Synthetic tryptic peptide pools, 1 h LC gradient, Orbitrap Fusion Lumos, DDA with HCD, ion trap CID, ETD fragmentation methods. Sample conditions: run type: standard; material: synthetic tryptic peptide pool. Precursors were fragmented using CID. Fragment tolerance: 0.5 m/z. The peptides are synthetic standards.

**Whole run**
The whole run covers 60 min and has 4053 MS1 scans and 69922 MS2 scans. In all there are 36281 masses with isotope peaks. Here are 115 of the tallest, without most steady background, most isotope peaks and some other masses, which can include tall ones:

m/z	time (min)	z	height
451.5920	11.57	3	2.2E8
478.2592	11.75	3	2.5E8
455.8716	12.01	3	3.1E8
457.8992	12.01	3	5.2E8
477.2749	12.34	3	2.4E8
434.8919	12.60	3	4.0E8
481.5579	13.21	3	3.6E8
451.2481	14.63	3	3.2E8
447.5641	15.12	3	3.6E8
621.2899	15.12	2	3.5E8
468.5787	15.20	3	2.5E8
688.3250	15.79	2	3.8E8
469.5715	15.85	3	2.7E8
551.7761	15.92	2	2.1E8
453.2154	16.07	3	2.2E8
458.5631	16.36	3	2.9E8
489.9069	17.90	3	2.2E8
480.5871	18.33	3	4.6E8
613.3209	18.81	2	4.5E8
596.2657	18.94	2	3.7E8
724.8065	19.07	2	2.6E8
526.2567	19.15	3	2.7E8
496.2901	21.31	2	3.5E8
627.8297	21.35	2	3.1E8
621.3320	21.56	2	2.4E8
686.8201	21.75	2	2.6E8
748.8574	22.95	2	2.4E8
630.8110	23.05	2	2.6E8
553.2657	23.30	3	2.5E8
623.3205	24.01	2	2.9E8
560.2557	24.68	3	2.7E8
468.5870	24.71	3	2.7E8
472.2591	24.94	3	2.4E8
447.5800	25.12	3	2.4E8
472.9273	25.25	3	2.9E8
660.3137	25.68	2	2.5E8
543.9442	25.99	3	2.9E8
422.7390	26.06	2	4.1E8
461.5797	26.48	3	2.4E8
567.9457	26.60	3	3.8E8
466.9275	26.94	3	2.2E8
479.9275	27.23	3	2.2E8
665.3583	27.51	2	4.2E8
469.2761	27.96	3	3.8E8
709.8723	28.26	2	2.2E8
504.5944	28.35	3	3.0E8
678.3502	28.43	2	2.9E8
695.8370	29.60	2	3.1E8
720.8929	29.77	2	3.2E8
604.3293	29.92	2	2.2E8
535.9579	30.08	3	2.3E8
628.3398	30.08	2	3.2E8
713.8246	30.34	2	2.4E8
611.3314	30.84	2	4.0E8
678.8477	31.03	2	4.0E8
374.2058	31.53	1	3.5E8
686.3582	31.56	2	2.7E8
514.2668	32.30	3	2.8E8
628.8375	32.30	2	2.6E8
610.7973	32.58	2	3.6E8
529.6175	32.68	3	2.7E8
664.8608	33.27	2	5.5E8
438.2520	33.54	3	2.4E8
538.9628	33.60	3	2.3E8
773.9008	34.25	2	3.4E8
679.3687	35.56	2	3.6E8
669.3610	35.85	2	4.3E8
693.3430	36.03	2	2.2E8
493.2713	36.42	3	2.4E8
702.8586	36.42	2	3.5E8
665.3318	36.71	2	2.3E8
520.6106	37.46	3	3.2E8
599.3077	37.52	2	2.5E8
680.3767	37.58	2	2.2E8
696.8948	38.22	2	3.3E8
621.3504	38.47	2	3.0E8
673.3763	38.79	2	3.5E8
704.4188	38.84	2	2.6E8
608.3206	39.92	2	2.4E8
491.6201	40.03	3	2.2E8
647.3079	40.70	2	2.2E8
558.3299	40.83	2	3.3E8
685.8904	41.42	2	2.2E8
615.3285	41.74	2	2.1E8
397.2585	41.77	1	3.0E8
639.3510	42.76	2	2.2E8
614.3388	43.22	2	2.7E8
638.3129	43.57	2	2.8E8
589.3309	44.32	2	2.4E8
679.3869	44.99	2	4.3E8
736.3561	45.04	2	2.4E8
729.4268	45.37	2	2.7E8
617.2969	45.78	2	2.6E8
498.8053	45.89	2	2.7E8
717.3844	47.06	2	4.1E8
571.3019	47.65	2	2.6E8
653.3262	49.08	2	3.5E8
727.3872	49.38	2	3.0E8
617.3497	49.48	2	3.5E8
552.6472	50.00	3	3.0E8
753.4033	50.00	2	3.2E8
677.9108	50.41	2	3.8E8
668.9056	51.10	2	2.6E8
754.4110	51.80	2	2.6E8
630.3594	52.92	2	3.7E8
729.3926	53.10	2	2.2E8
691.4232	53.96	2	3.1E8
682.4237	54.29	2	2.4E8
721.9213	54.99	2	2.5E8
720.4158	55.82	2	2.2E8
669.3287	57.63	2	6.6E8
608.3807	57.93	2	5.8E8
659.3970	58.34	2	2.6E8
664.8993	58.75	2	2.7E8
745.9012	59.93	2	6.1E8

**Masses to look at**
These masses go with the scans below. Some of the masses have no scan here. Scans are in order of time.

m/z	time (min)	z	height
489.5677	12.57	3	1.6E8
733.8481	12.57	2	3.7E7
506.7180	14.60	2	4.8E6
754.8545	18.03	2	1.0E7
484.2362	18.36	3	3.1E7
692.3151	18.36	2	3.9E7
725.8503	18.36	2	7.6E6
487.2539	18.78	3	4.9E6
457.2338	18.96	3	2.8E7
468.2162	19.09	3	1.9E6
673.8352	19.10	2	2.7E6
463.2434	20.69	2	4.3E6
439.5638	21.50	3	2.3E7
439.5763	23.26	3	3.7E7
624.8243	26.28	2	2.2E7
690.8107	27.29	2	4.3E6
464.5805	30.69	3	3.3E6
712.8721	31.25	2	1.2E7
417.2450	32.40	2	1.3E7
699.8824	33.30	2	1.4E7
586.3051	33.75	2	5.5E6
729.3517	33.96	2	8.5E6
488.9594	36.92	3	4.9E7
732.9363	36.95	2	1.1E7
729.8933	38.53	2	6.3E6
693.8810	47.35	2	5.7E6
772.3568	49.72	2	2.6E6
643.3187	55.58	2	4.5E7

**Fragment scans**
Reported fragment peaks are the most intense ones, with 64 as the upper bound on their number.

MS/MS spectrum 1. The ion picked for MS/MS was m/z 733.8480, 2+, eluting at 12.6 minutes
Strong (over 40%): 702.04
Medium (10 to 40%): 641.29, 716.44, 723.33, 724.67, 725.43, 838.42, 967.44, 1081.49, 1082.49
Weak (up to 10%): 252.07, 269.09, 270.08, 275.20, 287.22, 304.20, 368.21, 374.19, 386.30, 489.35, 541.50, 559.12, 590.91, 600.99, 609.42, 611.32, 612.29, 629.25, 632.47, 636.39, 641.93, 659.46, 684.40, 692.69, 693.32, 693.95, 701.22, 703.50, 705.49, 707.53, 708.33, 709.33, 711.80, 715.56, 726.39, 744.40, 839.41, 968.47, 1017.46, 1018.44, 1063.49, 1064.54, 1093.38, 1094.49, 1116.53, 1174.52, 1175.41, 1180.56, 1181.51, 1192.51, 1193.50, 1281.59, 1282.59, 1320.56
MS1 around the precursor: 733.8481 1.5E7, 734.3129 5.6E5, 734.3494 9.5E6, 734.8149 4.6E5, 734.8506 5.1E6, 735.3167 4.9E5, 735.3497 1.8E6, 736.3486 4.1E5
First choice: GQTVNEDSM[Oxidation]DVKK
Match probability: 0.99
Labelled peaks: {"269.09": "b3-H2O", "275.20": "y2", "287.22": "b3", "368.21": "b4-H2O", "374.19": "y3", "386.30": "b4", "489.35": "y4", "590.91": "y10^2+", "611.32": "b6-H2O", "629.25": "b6", "636.39": "y5", "641.29": "y11^2+", "723.33": "y6", "724.67": "precursor-H2O^2+", "744.40": "b7", "838.42": "y7", "839.41": "y7 13C", "967.44": "y8", "968.47": "y8 13C", "1063.49": "y9-H2O", "1064.54": "y9-NH3", "1081.49": "y9", "1082.49": "y9 13C", "1093.38": "b10", "1094.49": "b10 13C", "1174.52": "b11-H2O", "1175.41": "b11-NH3", "1180.56": "y10", "1181.51": "y10 13C", "1192.51": "b11", "1193.50": "b11 13C", "1281.59": "y11", "1282.59": "y11 13C", "1320.56": "b12"}

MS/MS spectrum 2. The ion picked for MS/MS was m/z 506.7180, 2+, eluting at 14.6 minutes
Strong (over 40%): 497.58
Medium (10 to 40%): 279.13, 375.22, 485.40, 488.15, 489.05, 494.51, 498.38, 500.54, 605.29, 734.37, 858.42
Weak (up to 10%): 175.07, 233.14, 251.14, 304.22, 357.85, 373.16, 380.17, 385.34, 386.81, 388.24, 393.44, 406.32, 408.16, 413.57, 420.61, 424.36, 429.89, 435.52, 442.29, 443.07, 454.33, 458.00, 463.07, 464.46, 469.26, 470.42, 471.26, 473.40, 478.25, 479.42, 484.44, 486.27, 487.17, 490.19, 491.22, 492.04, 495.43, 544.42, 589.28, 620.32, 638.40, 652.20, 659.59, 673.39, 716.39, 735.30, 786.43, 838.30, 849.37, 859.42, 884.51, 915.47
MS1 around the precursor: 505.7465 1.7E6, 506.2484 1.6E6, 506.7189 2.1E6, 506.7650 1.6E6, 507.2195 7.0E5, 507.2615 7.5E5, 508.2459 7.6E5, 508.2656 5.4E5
First choice: YDETEAER
Match probability: 0.99
Labelled peaks: {"175.07": "y1", "251.14": "a2", "279.13": "b2", "304.22": "y2", "375.22": "y3", "380.17": "a3", "408.16": "b3", "491.22": "b4-H2O", "497.58": "precursor-H2O^2+", "605.29": "y5", "620.32": "b5-H2O", "716.39": "y6-H2O", "734.37": "y6", "735.30": "y6 13C", "838.30": "b7", "849.37": "y7"}

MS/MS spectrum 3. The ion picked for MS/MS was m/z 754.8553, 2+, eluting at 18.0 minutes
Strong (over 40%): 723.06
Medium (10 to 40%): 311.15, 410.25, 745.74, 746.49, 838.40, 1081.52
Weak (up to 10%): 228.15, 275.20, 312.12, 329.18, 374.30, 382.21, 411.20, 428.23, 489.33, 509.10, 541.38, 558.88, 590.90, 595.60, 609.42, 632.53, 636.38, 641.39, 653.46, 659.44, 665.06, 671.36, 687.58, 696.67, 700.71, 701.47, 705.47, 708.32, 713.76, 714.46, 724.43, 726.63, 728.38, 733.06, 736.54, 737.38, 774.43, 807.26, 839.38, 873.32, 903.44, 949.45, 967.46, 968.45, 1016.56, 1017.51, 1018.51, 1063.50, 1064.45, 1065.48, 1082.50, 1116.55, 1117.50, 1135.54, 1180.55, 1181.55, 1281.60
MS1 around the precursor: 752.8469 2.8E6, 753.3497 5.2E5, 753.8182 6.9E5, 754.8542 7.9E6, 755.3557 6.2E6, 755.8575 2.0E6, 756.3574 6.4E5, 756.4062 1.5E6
Compared with scan 1, the neutral mass is about 42.01 Da heavier. The peaks in common include scan 1's y5, y7, y8, y9, y10, y10^2+, y11 and y11^2+. Moved by the same mass: scan 1's b3 to 329.18, b4 to 428.23, b6 to 671.36.
First choice: [Acetyl]-GQTVNEDSM[Oxidation]DVKK
Match probability: 0.99
Labelled peaks: {"228.15": "b2", "275.20": "y2", "311.15": "b3-H2O", "329.18": "b3", "374.30": "y3", "410.25": "b4-H2O", "428.23": "b4", "489.33": "y4", "541.38": "y9^2+", "590.90": "y10^2+", "636.38": "y5", "641.39": "y11^2+", "671.36": "b6", "745.74": "precursor-H2O^2+", "838.40": "y7", "839.38": "y7 13C", "949.45": "y8-H2O", "967.46": "y8", "968.45": "y8 13C", "1063.50": "y9-H2O", "1064.45": "y9-NH3", "1065.48": "y9-NH3 13C", "1081.52": "y9", "1082.50": "y9 13C", "1180.55": "y10", "1181.55": "y10 13C", "1281.60": "y11"}

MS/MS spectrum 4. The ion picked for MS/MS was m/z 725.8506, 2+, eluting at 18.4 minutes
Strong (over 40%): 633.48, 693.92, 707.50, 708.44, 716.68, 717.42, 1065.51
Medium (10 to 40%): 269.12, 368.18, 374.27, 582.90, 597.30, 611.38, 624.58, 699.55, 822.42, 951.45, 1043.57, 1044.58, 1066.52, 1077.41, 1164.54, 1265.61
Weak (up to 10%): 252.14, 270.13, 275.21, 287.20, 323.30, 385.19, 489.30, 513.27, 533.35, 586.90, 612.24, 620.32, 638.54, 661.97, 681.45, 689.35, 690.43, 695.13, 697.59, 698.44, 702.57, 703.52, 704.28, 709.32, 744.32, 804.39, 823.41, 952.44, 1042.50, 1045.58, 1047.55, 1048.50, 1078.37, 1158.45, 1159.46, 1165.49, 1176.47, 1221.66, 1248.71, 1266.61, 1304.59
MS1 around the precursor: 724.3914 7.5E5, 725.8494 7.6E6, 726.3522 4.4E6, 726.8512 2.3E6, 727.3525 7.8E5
Relative to scan 1, the neutral mass is about 15.99 Da lighter. The peaks in common include scan 1's b3, b7, y2, y3 and y4. Shifted by that mass: scan 1's b10 to 1077.41, b11 to 1176.47, b12 to 1304.59, y5 to 620.32, y6 to 707.50.
First choice: GQTVNEDSMDVKK
Match probability: 0.99
Labelled peaks: {"269.12": "b3-H2O", "275.21": "y2", "287.20": "b3", "368.18": "b4-H2O", "374.27": "y3", "489.30": "y4", "533.35": "y9^2+", "582.90": "y10^2+", "611.38": "b6-H2O", "620.32": "y5", "633.48": "y11^2+", "689.35": "y6-H2O", "697.59": "y12^2+", "707.50": "y6", "716.68": "precursor-H2O^2+", "744.32": "b7", "804.39": "y7-H2O", "822.42": "y7", "823.41": "y7 13C", "951.45": "y8", "952.44": "y8 13C", "1047.55": "y9-H2O", "1048.50": "y9-NH3", "1065.51": "y9", "1066.52": "y9 13C", "1077.41": "b10", "1078.37": "b10 13C", "1158.45": "b11-H2O", "1164.54": "y10", "1165.49": "y10 13C", "1176.47": "b11", "1265.61": "y11", "1266.61": "y11 13C", "1304.59": "b12"}

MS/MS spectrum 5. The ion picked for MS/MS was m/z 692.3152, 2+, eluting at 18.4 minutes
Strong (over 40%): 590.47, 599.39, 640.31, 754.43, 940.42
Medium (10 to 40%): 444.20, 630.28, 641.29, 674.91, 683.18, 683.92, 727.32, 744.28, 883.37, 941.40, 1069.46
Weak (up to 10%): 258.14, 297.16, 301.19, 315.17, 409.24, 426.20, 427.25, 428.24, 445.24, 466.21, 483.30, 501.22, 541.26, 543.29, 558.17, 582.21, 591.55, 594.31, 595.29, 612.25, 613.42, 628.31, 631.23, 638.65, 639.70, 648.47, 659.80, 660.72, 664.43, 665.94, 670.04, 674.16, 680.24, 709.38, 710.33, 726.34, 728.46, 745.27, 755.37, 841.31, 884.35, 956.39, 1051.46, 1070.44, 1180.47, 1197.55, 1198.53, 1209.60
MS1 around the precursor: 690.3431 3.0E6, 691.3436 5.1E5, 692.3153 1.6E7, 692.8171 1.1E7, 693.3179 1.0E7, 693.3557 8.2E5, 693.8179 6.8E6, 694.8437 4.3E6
First choice: SVQEGENPDD[Dehydrated]GVR
Match probability: 0.80
Close rivals: anything else (prob. 0.20)
Labelled peaks: {"297.16": "b3-H2O", "315.17": "b3", "426.20": "b4-H2O", "427.25": "b4-NH3", "428.24": "y4", "444.20": "b4", "445.24": "b4 13C", "483.30": "b5-H2O", "501.22": "b5", "543.29": "y5", "590.47": "y11-H2O^2+", "599.39": "y11^2+", "612.25": "b6-H2O", "613.42": "b6-H2O 13C", "630.28": "b6", "631.23": "b6 13C", "640.31": "y6", "641.29": "y6 13C", "683.18": "precursor-H2O^2+", "726.34": "b7-H2O", "727.32": "b7-NH3", "728.46": "b7-NH3 13C", "744.28": "b7", "745.27": "b7 13C", "754.43": "y7", "755.37": "y7 13C", "841.31": "b8", "883.37": "y8", "884.35": "y8 13C", "940.42": "y9", "941.40": "y9 13C", "956.39": "b9", "1051.46": "y10-H2O", "1069.46": "y10", "1070.44": "y10 13C", "1180.47": "y11-NH3", "1197.55": "y11", "1198.53": "y11 13C", "1209.60": "b12"}

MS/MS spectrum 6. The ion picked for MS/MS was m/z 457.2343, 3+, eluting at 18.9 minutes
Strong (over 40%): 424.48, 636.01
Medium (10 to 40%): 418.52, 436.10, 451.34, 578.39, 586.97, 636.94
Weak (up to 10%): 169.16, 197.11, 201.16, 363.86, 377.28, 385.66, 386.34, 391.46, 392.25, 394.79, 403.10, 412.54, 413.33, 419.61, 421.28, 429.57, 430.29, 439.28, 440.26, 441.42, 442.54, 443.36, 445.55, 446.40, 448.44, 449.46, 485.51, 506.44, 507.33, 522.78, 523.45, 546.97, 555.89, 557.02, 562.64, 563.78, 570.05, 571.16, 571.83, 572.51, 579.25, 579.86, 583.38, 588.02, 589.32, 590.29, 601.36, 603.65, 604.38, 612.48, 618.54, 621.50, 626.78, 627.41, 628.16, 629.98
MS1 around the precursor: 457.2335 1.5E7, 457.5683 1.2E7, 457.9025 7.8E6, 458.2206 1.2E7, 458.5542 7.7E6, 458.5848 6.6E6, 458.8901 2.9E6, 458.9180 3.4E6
First choice: VPQM[Oxidation]GDHTEVLK
Match probability: 0.99
Labelled peaks: {"363.86": "y6^2+", "424.48": "y11^3+", "451.34": "precursor-H2O^3+", "578.39": "y10-H2O^2+", "589.32": "y5", "636.01": "y11^2+"}

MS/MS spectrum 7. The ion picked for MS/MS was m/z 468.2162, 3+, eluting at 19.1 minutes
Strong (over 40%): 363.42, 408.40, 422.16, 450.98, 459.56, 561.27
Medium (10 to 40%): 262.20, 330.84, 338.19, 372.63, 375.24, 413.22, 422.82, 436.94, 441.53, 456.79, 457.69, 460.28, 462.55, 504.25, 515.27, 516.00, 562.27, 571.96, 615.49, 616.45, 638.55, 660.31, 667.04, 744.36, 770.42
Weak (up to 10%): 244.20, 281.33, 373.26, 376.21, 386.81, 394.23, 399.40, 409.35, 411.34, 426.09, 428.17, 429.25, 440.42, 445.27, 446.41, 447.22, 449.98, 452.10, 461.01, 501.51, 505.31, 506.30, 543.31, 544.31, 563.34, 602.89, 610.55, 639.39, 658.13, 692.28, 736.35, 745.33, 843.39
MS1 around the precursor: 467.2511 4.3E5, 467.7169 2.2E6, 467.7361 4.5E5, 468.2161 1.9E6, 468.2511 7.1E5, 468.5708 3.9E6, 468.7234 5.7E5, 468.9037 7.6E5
First choice: SVQEGENPDDGVR isolated at M+1
Match probability: 0.99
Labelled peaks: {"281.33": "y5^2+", "372.63": "b7^2+", "386.81": "y7^2+", "428.17": "y4-H2O", "450.98": "y8^2+", "543.31": "y5-H2O", "561.27": "y5", "562.27": "y5 13C", "744.36": "b7", "745.33": "b7 13C"}

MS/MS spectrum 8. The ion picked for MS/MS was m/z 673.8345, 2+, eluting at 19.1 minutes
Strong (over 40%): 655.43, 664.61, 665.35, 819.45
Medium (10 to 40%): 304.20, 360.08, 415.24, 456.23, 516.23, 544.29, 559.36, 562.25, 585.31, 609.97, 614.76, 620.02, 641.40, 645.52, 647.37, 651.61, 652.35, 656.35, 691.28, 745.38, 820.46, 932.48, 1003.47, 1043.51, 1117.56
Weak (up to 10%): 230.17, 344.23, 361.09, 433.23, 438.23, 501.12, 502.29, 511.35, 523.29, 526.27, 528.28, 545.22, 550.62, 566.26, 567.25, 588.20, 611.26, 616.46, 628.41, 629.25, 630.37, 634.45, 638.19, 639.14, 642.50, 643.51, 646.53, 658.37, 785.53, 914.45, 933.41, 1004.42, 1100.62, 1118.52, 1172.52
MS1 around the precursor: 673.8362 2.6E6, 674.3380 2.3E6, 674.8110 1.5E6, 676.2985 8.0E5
First choice: TQNALKEEEER
Match probability: 0.99
Labelled peaks: {"230.17": "b2", "304.20": "y2", "344.23": "b3", "415.24": "b4", "433.23": "y3", "502.29": "y8^2+", "511.35": "b5-NH3", "528.28": "b5", "544.29": "y4-H2O", "559.36": "y9^2+", "562.25": "y4", "628.41": "a6", "664.61": "precursor-H2O^2+", "691.28": "y5", "785.53": "b7", "819.45": "y6", "820.46": "y6 13C", "932.48": "y7", "933.41": "y7 13C", "1003.47": "y8", "1004.42": "y8 13C", "1043.51": "b9", "1117.56": "y9", "1118.52": "y9 13C", "1172.52": "b10"}

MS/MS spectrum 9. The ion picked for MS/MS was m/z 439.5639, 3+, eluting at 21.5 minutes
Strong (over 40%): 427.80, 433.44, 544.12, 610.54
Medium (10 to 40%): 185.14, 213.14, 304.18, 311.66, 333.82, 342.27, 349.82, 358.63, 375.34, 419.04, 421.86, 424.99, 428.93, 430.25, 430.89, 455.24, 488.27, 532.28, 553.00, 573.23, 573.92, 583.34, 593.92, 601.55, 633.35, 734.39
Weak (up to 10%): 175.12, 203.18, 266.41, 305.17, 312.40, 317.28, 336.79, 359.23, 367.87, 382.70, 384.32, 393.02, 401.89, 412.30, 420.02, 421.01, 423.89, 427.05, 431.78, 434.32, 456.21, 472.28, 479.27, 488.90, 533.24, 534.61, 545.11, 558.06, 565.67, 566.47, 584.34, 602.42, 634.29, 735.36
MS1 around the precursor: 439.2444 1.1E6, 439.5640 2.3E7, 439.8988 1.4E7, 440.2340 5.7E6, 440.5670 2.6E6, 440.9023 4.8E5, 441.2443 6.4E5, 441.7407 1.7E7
First choice: PDELKTTVEER
Match probability: 0.99
Labelled peaks: {"175.12": "y1", "185.14": "a2", "213.14": "b2", "304.18": "y2", "317.28": "y5^2+", "333.82": "b6-H2O^2+", "367.87": "y6^2+", "384.32": "b7-H2O^2+", "455.24": "b4", "456.21": "b4 13C", "488.27": "y8^2+", "532.28": "y4", "533.24": "y4 13C", "553.00": "y9^2+", "583.34": "b5", "584.34": "b5 13C", "610.54": "y10^2+", "633.35": "y5", "634.29": "y5 13C", "734.39": "y6", "735.36": "y6 13C"}

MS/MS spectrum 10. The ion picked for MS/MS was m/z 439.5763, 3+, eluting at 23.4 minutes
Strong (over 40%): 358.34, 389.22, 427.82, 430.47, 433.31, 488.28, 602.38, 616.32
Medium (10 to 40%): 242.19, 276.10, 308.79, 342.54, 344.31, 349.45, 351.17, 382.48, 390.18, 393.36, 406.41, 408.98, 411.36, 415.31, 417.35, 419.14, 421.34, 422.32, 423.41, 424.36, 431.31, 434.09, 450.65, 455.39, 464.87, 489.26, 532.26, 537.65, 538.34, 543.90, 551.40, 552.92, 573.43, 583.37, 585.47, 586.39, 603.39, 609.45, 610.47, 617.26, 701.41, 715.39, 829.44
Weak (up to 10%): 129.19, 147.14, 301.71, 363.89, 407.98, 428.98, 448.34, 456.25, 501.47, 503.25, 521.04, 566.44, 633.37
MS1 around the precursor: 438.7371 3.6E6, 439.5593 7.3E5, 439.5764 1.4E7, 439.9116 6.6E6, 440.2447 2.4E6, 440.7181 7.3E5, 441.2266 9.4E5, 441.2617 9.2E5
First choice: KSQEEVEVAGIK
Match probability: 0.80
Close rivals: anything else (prob. 0.20)
Labelled peaks: {"147.14": "y1", "242.19": "y2-H2O", "301.71": "b5^2+", "308.79": "y6^2+", "344.31": "b3", "351.17": "b6^2+", "358.34": "y7^2+", "551.40": "y10^2+", "602.38": "b5", "603.39": "b5 13C", "616.32": "y6", "617.26": "y6 13C", "701.41": "b6", "715.39": "y7"}

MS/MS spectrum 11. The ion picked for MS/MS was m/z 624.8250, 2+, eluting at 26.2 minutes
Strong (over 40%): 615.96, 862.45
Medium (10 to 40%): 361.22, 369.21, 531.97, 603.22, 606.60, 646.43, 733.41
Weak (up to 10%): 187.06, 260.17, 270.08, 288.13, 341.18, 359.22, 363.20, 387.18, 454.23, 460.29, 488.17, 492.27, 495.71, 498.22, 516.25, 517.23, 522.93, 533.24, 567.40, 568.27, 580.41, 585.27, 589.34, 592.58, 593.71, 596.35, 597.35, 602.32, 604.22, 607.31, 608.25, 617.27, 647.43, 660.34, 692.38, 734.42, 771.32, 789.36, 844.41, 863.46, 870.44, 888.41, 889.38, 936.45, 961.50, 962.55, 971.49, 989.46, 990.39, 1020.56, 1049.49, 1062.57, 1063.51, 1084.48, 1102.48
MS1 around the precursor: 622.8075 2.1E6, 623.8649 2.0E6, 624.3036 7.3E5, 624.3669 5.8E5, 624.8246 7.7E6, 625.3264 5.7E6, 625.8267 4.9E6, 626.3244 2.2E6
First choice: GETVESGEVTIK
Match probability: 0.99
Labelled peaks: {"270.08": "b3-H2O", "288.13": "b3", "359.22": "a4", "361.22": "y3", "369.21": "b4-H2O", "387.18": "b4", "460.29": "y4", "488.17": "a5", "498.22": "b5-H2O", "516.25": "b5", "517.23": "b5 13C", "522.93": "y10-H2O^2+", "531.97": "y10^2+", "585.27": "b6-H2O", "589.34": "y5", "596.35": "y11^2+", "603.22": "b6", "604.22": "b6 13C", "615.96": "precursor-H2O^2+", "646.43": "y6", "647.43": "y6 13C", "733.41": "y7", "734.42": "y7 13C", "771.32": "b8-H2O", "789.36": "b8", "844.41": "y8-H2O", "862.45": "y8", "863.46": "y8 13C", "870.44": "b9-H2O", "888.41": "b9", "889.38": "b9 13C", "961.50": "y9", "962.55": "y9 13C", "989.46": "b10", "990.39": "b10 13C", "1062.57": "y10", "1063.51": "y10 13C", "1084.48": "b11-H2O", "1102.48": "b11"}

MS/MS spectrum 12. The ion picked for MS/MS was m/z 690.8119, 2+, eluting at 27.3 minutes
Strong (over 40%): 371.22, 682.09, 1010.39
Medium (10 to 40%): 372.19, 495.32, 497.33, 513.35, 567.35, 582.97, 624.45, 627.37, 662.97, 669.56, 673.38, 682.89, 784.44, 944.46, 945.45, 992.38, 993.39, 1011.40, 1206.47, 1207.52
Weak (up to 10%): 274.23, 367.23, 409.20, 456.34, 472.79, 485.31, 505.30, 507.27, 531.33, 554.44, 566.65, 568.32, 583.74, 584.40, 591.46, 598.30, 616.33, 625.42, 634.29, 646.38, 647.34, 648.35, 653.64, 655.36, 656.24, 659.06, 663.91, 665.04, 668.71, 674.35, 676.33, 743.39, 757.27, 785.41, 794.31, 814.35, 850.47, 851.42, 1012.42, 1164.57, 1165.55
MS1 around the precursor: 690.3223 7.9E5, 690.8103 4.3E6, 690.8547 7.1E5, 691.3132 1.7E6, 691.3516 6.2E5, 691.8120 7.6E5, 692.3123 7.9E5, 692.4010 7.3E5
First choice: no peptide assigned

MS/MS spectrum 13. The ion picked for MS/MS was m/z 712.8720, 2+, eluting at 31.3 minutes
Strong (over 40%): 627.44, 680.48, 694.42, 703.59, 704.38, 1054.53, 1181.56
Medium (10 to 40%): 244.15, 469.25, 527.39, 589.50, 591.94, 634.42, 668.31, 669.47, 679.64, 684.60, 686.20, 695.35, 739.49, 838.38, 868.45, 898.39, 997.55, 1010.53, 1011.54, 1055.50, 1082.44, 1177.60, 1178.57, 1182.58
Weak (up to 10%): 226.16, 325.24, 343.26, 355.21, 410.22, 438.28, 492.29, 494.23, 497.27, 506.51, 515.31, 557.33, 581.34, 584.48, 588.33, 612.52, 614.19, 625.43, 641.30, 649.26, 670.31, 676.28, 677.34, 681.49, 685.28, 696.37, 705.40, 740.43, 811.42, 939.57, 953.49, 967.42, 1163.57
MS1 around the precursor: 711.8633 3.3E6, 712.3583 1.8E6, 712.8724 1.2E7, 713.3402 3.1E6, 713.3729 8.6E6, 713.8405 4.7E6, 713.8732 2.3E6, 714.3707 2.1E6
First choice: [Acetyl]-EAKGEEPDIAVPK
Match probability: 0.85
Close rivals: anything else (prob. 0.15)
Labelled peaks: {"226.16": "y2-H2O", "244.15": "y2", "325.24": "y3-H2O", "410.22": "b4-H2O", "527.39": "y5", "557.33": "b5", "591.94": "y11^2+", "625.43": "y6-NH3", "627.44": "y12^2+", "668.31": "b6-H2O", "686.20": "b6", "703.59": "precursor-H2O^2+", "739.49": "y7", "740.43": "y7 13C", "868.45": "y8", "898.39": "b8", "997.55": "y9", "1054.53": "y10", "1055.50": "y10 13C", "1082.44": "b10", "1163.57": "b11-H2O", "1181.56": "b11", "1182.58": "y11"}

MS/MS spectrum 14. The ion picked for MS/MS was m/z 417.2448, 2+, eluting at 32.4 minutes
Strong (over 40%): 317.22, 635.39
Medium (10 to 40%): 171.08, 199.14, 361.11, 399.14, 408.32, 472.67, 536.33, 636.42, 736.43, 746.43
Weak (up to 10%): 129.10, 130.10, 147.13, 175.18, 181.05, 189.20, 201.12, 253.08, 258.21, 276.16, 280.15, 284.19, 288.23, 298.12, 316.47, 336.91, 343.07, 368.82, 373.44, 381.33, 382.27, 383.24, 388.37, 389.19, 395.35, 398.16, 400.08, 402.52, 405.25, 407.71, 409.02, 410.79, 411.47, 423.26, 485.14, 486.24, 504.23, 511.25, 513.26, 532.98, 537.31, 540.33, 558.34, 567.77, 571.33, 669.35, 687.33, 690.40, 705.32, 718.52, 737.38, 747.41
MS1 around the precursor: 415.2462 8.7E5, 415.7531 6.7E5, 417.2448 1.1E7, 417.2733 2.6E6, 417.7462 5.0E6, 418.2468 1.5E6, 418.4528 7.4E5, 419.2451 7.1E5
First choice: PTVLFEK
Match probability: 0.99
Labelled peaks: {"129.10": "y1-H2O", "147.13": "y1", "171.08": "a2", "181.05": "b2-H2O", "199.14": "b2", "276.16": "y2", "280.15": "b3-H2O", "298.12": "b3", "383.24": "a4", "408.32": "precursor-H2O^2+", "423.26": "y3", "536.33": "y4", "537.31": "y4 13C", "540.33": "b5-H2O", "558.34": "b5", "635.39": "y5", "636.42": "y5 13C", "669.35": "b6-H2O", "687.33": "b6", "718.52": "y6-H2O", "736.43": "y6", "737.38": "y6 13C"}

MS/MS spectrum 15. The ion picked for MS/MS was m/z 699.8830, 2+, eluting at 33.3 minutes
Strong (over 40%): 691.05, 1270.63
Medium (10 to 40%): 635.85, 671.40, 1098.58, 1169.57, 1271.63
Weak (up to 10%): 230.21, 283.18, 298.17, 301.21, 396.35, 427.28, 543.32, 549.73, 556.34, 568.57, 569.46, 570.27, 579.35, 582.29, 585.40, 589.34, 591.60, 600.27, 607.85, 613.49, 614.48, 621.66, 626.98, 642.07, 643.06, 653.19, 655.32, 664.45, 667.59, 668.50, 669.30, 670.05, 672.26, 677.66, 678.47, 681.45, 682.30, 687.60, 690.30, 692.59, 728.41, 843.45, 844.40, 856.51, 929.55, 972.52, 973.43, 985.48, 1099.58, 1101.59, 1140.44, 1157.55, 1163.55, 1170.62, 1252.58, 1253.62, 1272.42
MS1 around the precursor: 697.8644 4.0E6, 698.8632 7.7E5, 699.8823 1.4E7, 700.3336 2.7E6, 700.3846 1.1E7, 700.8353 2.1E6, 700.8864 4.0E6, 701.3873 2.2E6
First choice: unassigned

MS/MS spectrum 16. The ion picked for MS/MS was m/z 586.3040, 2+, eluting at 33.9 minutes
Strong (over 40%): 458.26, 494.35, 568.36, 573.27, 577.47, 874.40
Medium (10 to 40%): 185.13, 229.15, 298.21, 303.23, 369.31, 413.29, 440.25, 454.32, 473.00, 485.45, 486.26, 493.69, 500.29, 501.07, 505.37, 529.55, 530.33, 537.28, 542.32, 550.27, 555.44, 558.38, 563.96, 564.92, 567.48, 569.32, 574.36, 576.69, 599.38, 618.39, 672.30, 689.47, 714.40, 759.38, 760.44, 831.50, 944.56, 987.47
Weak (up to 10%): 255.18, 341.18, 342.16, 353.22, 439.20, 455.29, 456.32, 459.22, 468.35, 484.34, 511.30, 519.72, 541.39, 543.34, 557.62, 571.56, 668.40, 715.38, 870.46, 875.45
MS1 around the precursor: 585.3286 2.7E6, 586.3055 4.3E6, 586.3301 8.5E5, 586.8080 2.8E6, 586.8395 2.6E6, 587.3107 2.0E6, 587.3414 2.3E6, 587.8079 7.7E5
First choice: LALDSVDPEGR
Match probability: 0.99
Labelled peaks: {"185.13": "b2", "298.21": "b3", "413.29": "b4", "440.25": "y4-H2O", "458.26": "y4", "459.22": "y4 13C", "494.35": "y9^2+", "500.29": "b5", "573.27": "y5", "574.36": "y5 13C", "577.47": "precursor-H2O^2+", "599.38": "b6", "672.30": "y6", "714.40": "b7", "715.38": "b7 13C", "759.38": "y7", "874.40": "y8", "875.45": "y8 13C", "987.47": "y9"}

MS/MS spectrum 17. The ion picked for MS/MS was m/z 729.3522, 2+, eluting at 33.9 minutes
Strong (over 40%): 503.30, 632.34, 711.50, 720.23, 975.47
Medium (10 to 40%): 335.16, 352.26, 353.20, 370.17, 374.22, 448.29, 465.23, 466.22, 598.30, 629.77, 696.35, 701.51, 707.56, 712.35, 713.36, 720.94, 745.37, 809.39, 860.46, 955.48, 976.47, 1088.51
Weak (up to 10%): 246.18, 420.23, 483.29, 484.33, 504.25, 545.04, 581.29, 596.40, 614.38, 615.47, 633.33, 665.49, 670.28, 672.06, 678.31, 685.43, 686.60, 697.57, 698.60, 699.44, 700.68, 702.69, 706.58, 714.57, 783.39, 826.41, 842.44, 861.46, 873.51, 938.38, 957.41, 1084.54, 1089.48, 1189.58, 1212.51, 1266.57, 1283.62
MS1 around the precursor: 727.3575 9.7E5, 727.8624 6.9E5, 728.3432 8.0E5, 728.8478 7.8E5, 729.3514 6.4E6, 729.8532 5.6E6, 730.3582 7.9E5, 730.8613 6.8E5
First choice: [Delta:H(2)C(2)]-QGGTLDDLEEQAR
Match probability: 0.75
Close rivals: anything else (prob. 0.25)
Labelled peaks: {"246.18": "y2", "352.26": "b4-H2O", "370.17": "b4", "374.22": "y3", "465.23": "b5-H2O", "483.29": "b5", "503.30": "y4", "504.25": "y4 13C", "581.29": "b6-NH3", "598.30": "b6", "614.38": "y5-H2O", "632.34": "y5", "633.33": "y5 13C", "696.35": "b7-NH3", "713.36": "b7", "720.23": "precursor-H2O^2+", "745.37": "y6", "809.39": "b8-NH3", "826.41": "b8", "842.44": "y7-H2O", "860.46": "y7", "861.46": "y7 13C", "938.38": "b9-NH3", "955.48": "b9", "957.41": "y8-H2O", "975.47": "y8", "976.47": "y8 13C", "1084.54": "b10", "1088.51": "y9", "1089.48": "y9 13C", "1189.58": "y10", "1212.51": "b11", "1266.57": "b12-NH3", "1283.62": "b12"}

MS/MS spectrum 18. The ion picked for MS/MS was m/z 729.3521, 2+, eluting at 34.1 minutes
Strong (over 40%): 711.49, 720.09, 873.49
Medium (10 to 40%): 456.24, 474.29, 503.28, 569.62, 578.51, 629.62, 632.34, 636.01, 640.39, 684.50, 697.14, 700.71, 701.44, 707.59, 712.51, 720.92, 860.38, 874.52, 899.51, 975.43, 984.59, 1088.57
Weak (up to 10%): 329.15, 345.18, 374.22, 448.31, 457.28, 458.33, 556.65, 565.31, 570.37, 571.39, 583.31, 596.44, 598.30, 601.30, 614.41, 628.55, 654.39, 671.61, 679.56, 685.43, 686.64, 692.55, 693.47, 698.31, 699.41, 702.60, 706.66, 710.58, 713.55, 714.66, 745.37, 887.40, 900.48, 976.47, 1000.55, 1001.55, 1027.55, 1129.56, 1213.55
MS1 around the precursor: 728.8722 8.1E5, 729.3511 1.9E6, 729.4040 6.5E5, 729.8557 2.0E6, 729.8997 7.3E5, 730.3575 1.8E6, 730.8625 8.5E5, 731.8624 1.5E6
First choice: [Delta:H(2)C(2)]-QGGTLDDLEEQAR
Match probability: 0.85
Close rivals: anything else (prob. 0.15)
Labelled peaks: {"374.22": "y3", "503.28": "y4", "598.30": "b6", "632.34": "y5", "720.09": "precursor-H2O^2+", "745.37": "y6", "860.38": "y7", "975.43": "y8", "976.47": "y8 13C", "1088.57": "y9"}

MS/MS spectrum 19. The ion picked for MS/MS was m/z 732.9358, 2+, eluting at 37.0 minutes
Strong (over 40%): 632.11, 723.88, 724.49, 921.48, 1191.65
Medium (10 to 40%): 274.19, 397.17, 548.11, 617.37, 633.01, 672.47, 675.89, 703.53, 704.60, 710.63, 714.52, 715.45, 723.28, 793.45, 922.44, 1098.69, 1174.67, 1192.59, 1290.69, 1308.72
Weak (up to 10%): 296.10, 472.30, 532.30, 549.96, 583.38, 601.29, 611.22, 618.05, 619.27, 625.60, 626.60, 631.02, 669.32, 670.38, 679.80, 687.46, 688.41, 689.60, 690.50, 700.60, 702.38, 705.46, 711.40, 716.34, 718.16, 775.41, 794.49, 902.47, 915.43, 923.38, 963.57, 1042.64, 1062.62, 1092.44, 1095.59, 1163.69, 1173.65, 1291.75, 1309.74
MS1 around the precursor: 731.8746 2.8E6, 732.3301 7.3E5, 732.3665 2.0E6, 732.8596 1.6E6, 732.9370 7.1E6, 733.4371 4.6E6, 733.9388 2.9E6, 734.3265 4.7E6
First choice: RPLPVTEGLVEVR
Match probability: 0.99
Labelled peaks: {"274.19": "y2", "549.96": "y10^2+", "672.47": "y6", "723.88": "precursor-H2O^2+", "775.41": "b7-H2O", "793.45": "b7", "794.49": "b7 13C", "902.47": "y8", "963.57": "b9", "1062.62": "b10", "1098.69": "y10", "1163.69": "a11", "1173.65": "b11-H2O", "1174.67": "b11-NH3", "1191.65": "b11", "1192.59": "b11 13C", "1290.69": "b12", "1308.72": "y12", "1309.74": "y12 13C"}

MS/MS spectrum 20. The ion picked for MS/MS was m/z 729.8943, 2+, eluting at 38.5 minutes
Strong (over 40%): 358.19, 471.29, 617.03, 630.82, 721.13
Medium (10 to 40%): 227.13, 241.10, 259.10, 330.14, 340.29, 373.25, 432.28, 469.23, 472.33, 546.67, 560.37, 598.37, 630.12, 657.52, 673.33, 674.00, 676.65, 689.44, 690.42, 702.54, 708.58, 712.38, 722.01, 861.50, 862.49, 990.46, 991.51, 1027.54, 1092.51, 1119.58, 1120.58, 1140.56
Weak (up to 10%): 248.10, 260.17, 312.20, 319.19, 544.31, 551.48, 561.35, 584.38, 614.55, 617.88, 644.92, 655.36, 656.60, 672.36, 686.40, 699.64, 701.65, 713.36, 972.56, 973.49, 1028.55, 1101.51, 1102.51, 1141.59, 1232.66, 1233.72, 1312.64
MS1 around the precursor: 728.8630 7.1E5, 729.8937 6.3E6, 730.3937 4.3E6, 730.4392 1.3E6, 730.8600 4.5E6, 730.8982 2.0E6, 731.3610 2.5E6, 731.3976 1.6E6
First choice: [Acetyl]-AIIEEGDKEIATK
Match probability: 0.90
Labelled peaks: {"227.13": "b2", "248.10": "y2", "312.20": "a3", "319.19": "y3", "340.29": "b3", "432.28": "y4", "469.23": "b4", "544.31": "y5-NH3", "551.48": "y10-H2O^2+", "560.37": "y10^2+", "561.35": "y5", "598.37": "b5", "617.03": "y11^2+", "655.36": "b6", "672.36": "y6-NH3", "673.33": "y12^2+", "689.44": "y6", "690.42": "y6 13C", "721.13": "precursor-H2O^2+", "861.50": "y8", "862.49": "y8 13C", "972.56": "y9-H2O", "973.49": "y9-NH3", "990.46": "y9", "991.51": "y9 13C", "1027.54": "b9", "1028.55": "b9 13C", "1119.58": "y10", "1120.58": "y10 13C", "1140.56": "b10", "1141.59": "b10 13C", "1232.66": "y11", "1233.72": "y11 13C", "1312.64": "b12"}

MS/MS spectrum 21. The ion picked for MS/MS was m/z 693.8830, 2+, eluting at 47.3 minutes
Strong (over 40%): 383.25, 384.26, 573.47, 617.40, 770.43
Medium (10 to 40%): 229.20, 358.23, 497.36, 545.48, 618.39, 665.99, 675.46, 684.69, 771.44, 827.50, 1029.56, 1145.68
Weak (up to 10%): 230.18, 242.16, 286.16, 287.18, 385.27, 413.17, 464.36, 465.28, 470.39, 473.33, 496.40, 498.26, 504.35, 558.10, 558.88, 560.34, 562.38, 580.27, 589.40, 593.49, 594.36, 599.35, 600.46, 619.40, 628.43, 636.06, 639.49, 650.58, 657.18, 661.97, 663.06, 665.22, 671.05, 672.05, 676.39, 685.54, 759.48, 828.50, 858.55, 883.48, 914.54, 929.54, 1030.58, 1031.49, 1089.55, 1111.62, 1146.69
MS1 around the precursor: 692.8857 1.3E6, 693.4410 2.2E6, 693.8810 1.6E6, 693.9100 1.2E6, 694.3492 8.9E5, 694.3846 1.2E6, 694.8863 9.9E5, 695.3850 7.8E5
First choice: FKEVIPISDPEL
Match probability: 0.99
Labelled peaks: {"358.23": "y3", "473.33": "y4", "504.35": "b4", "560.34": "y5", "589.40": "a5", "599.35": "b5-H2O", "617.40": "b5", "618.39": "b5 13C", "684.69": "precursor-H2O^2+", "770.43": "y7", "771.44": "y7 13C", "827.50": "b7", "828.50": "b7 13C", "883.48": "y8", "914.54": "b8", "1029.56": "b9", "1030.58": "b9 13C", "1111.62": "y10"}

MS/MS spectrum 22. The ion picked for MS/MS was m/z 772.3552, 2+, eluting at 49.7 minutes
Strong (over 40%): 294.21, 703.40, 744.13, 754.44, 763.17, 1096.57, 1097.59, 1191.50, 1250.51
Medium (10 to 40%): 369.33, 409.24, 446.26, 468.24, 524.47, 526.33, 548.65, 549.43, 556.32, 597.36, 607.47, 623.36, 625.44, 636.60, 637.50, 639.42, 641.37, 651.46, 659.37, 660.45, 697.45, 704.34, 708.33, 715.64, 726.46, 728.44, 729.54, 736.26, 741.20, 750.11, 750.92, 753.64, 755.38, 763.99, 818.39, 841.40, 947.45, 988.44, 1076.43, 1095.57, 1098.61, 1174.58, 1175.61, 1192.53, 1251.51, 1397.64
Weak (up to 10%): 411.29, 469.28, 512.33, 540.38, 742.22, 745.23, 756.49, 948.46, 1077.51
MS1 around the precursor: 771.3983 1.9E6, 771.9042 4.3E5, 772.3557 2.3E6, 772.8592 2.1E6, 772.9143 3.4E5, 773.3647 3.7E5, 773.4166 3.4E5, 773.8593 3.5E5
First choice: [Acetyl]-APEAADEGDAQKGDK
Match probability: 0.60
Close rivals: anything else (prob. 0.40)
Labelled peaks: {"411.29": "b4", "597.36": "b6", "708.33": "b7-H2O", "726.46": "b7", "763.17": "precursor-H2O^2+", "818.39": "y8", "947.45": "y9", "948.46": "y9 13C", "1097.59": "b11", "1098.61": "b11 13C", "1397.64": "b14"}

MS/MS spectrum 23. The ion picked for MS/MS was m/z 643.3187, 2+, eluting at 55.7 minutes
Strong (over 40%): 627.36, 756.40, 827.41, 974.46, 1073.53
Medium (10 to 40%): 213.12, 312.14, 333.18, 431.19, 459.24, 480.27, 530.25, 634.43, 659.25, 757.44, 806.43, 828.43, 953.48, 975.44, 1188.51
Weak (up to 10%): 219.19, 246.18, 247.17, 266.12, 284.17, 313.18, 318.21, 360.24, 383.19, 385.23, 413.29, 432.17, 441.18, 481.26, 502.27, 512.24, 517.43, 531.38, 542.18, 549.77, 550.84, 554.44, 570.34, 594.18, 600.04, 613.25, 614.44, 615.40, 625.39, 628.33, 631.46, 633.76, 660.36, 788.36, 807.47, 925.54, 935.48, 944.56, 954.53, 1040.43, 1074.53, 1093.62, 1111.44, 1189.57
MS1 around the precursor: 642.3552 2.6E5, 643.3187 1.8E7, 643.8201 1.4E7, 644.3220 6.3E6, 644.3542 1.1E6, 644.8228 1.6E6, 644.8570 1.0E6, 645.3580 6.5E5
First choice: PDVFAEFFSAR
Match probability: 0.99
Labelled peaks: {"213.12": "b2", "246.18": "y2", "284.17": "a3", "312.14": "b3", "333.18": "y3", "431.19": "a4", "441.18": "b4-H2O", "459.24": "b4", "480.27": "y4", "481.26": "y4 13C", "502.27": "a5", "512.24": "b5-H2O", "530.25": "b5", "531.38": "b5 13C", "627.36": "y5", "628.33": "y5 13C", "634.43": "precursor-H2O^2+", "659.25": "b6", "660.36": "b6 13C", "756.40": "y6", "757.44": "y6 13C", "788.36": "b7-H2O", "806.43": "b7", "807.47": "b7 13C", "827.41": "y7", "828.43": "y7 13C", "925.54": "a8", "935.48": "b8-H2O", "953.48": "b8", "954.53": "b8 13C", "974.46": "y8", "975.44": "y8 13C", "1040.43": "b9", "1073.53": "y9", "1074.53": "y9 13C", "1093.62": "b10-H2O", "1111.44": "b10", "1188.51": "y10", "1189.57": "y10 13C"}

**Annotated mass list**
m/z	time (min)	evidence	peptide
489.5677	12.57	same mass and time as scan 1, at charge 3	GQTVNEDSM[Oxidation]DVKK
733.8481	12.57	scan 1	GQTVNEDSM[Oxidation]DVKK
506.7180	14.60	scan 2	YDETEAER
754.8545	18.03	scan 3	[Acetyl]-GQTVNEDSM[Oxidation]DVKK
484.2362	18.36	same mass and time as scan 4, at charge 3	GQTVNEDSMDVKK
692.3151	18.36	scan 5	SVQEGENPDD[Dehydrated]GVR (uncertain)
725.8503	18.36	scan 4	GQTVNEDSMDVKK
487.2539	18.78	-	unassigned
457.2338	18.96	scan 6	VPQM[Oxidation]GDHTEVLK
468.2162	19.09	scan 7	SVQEGENPDDGVR isolated at M+1
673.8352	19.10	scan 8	TQNALKEEEER
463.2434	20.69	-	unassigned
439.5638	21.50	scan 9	PDELKTTVEER
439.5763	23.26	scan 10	KSQEEVEVAGIK (uncertain)
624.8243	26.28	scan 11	GETVESGEVTIK
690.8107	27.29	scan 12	unassigned
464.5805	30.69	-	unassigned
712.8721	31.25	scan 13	[Acetyl]-EAKGEEPDIAVPK
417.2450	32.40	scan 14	PTVLFEK
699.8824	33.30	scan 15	unassigned
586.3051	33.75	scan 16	LALDSVDPEGR
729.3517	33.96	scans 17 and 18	[Delta:H(2)C(2)]-QGGTLDDLEEQAR
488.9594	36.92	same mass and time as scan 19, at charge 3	RPLPVTEGLVEVR
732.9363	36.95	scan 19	RPLPVTEGLVEVR
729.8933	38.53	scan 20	[Acetyl]-AIIEEGDKEIATK
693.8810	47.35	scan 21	FKEVIPISDPEL
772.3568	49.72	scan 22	[Acetyl]-APEAADEGDAQKGDK (uncertain)
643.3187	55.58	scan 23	PDVFAEFFSAR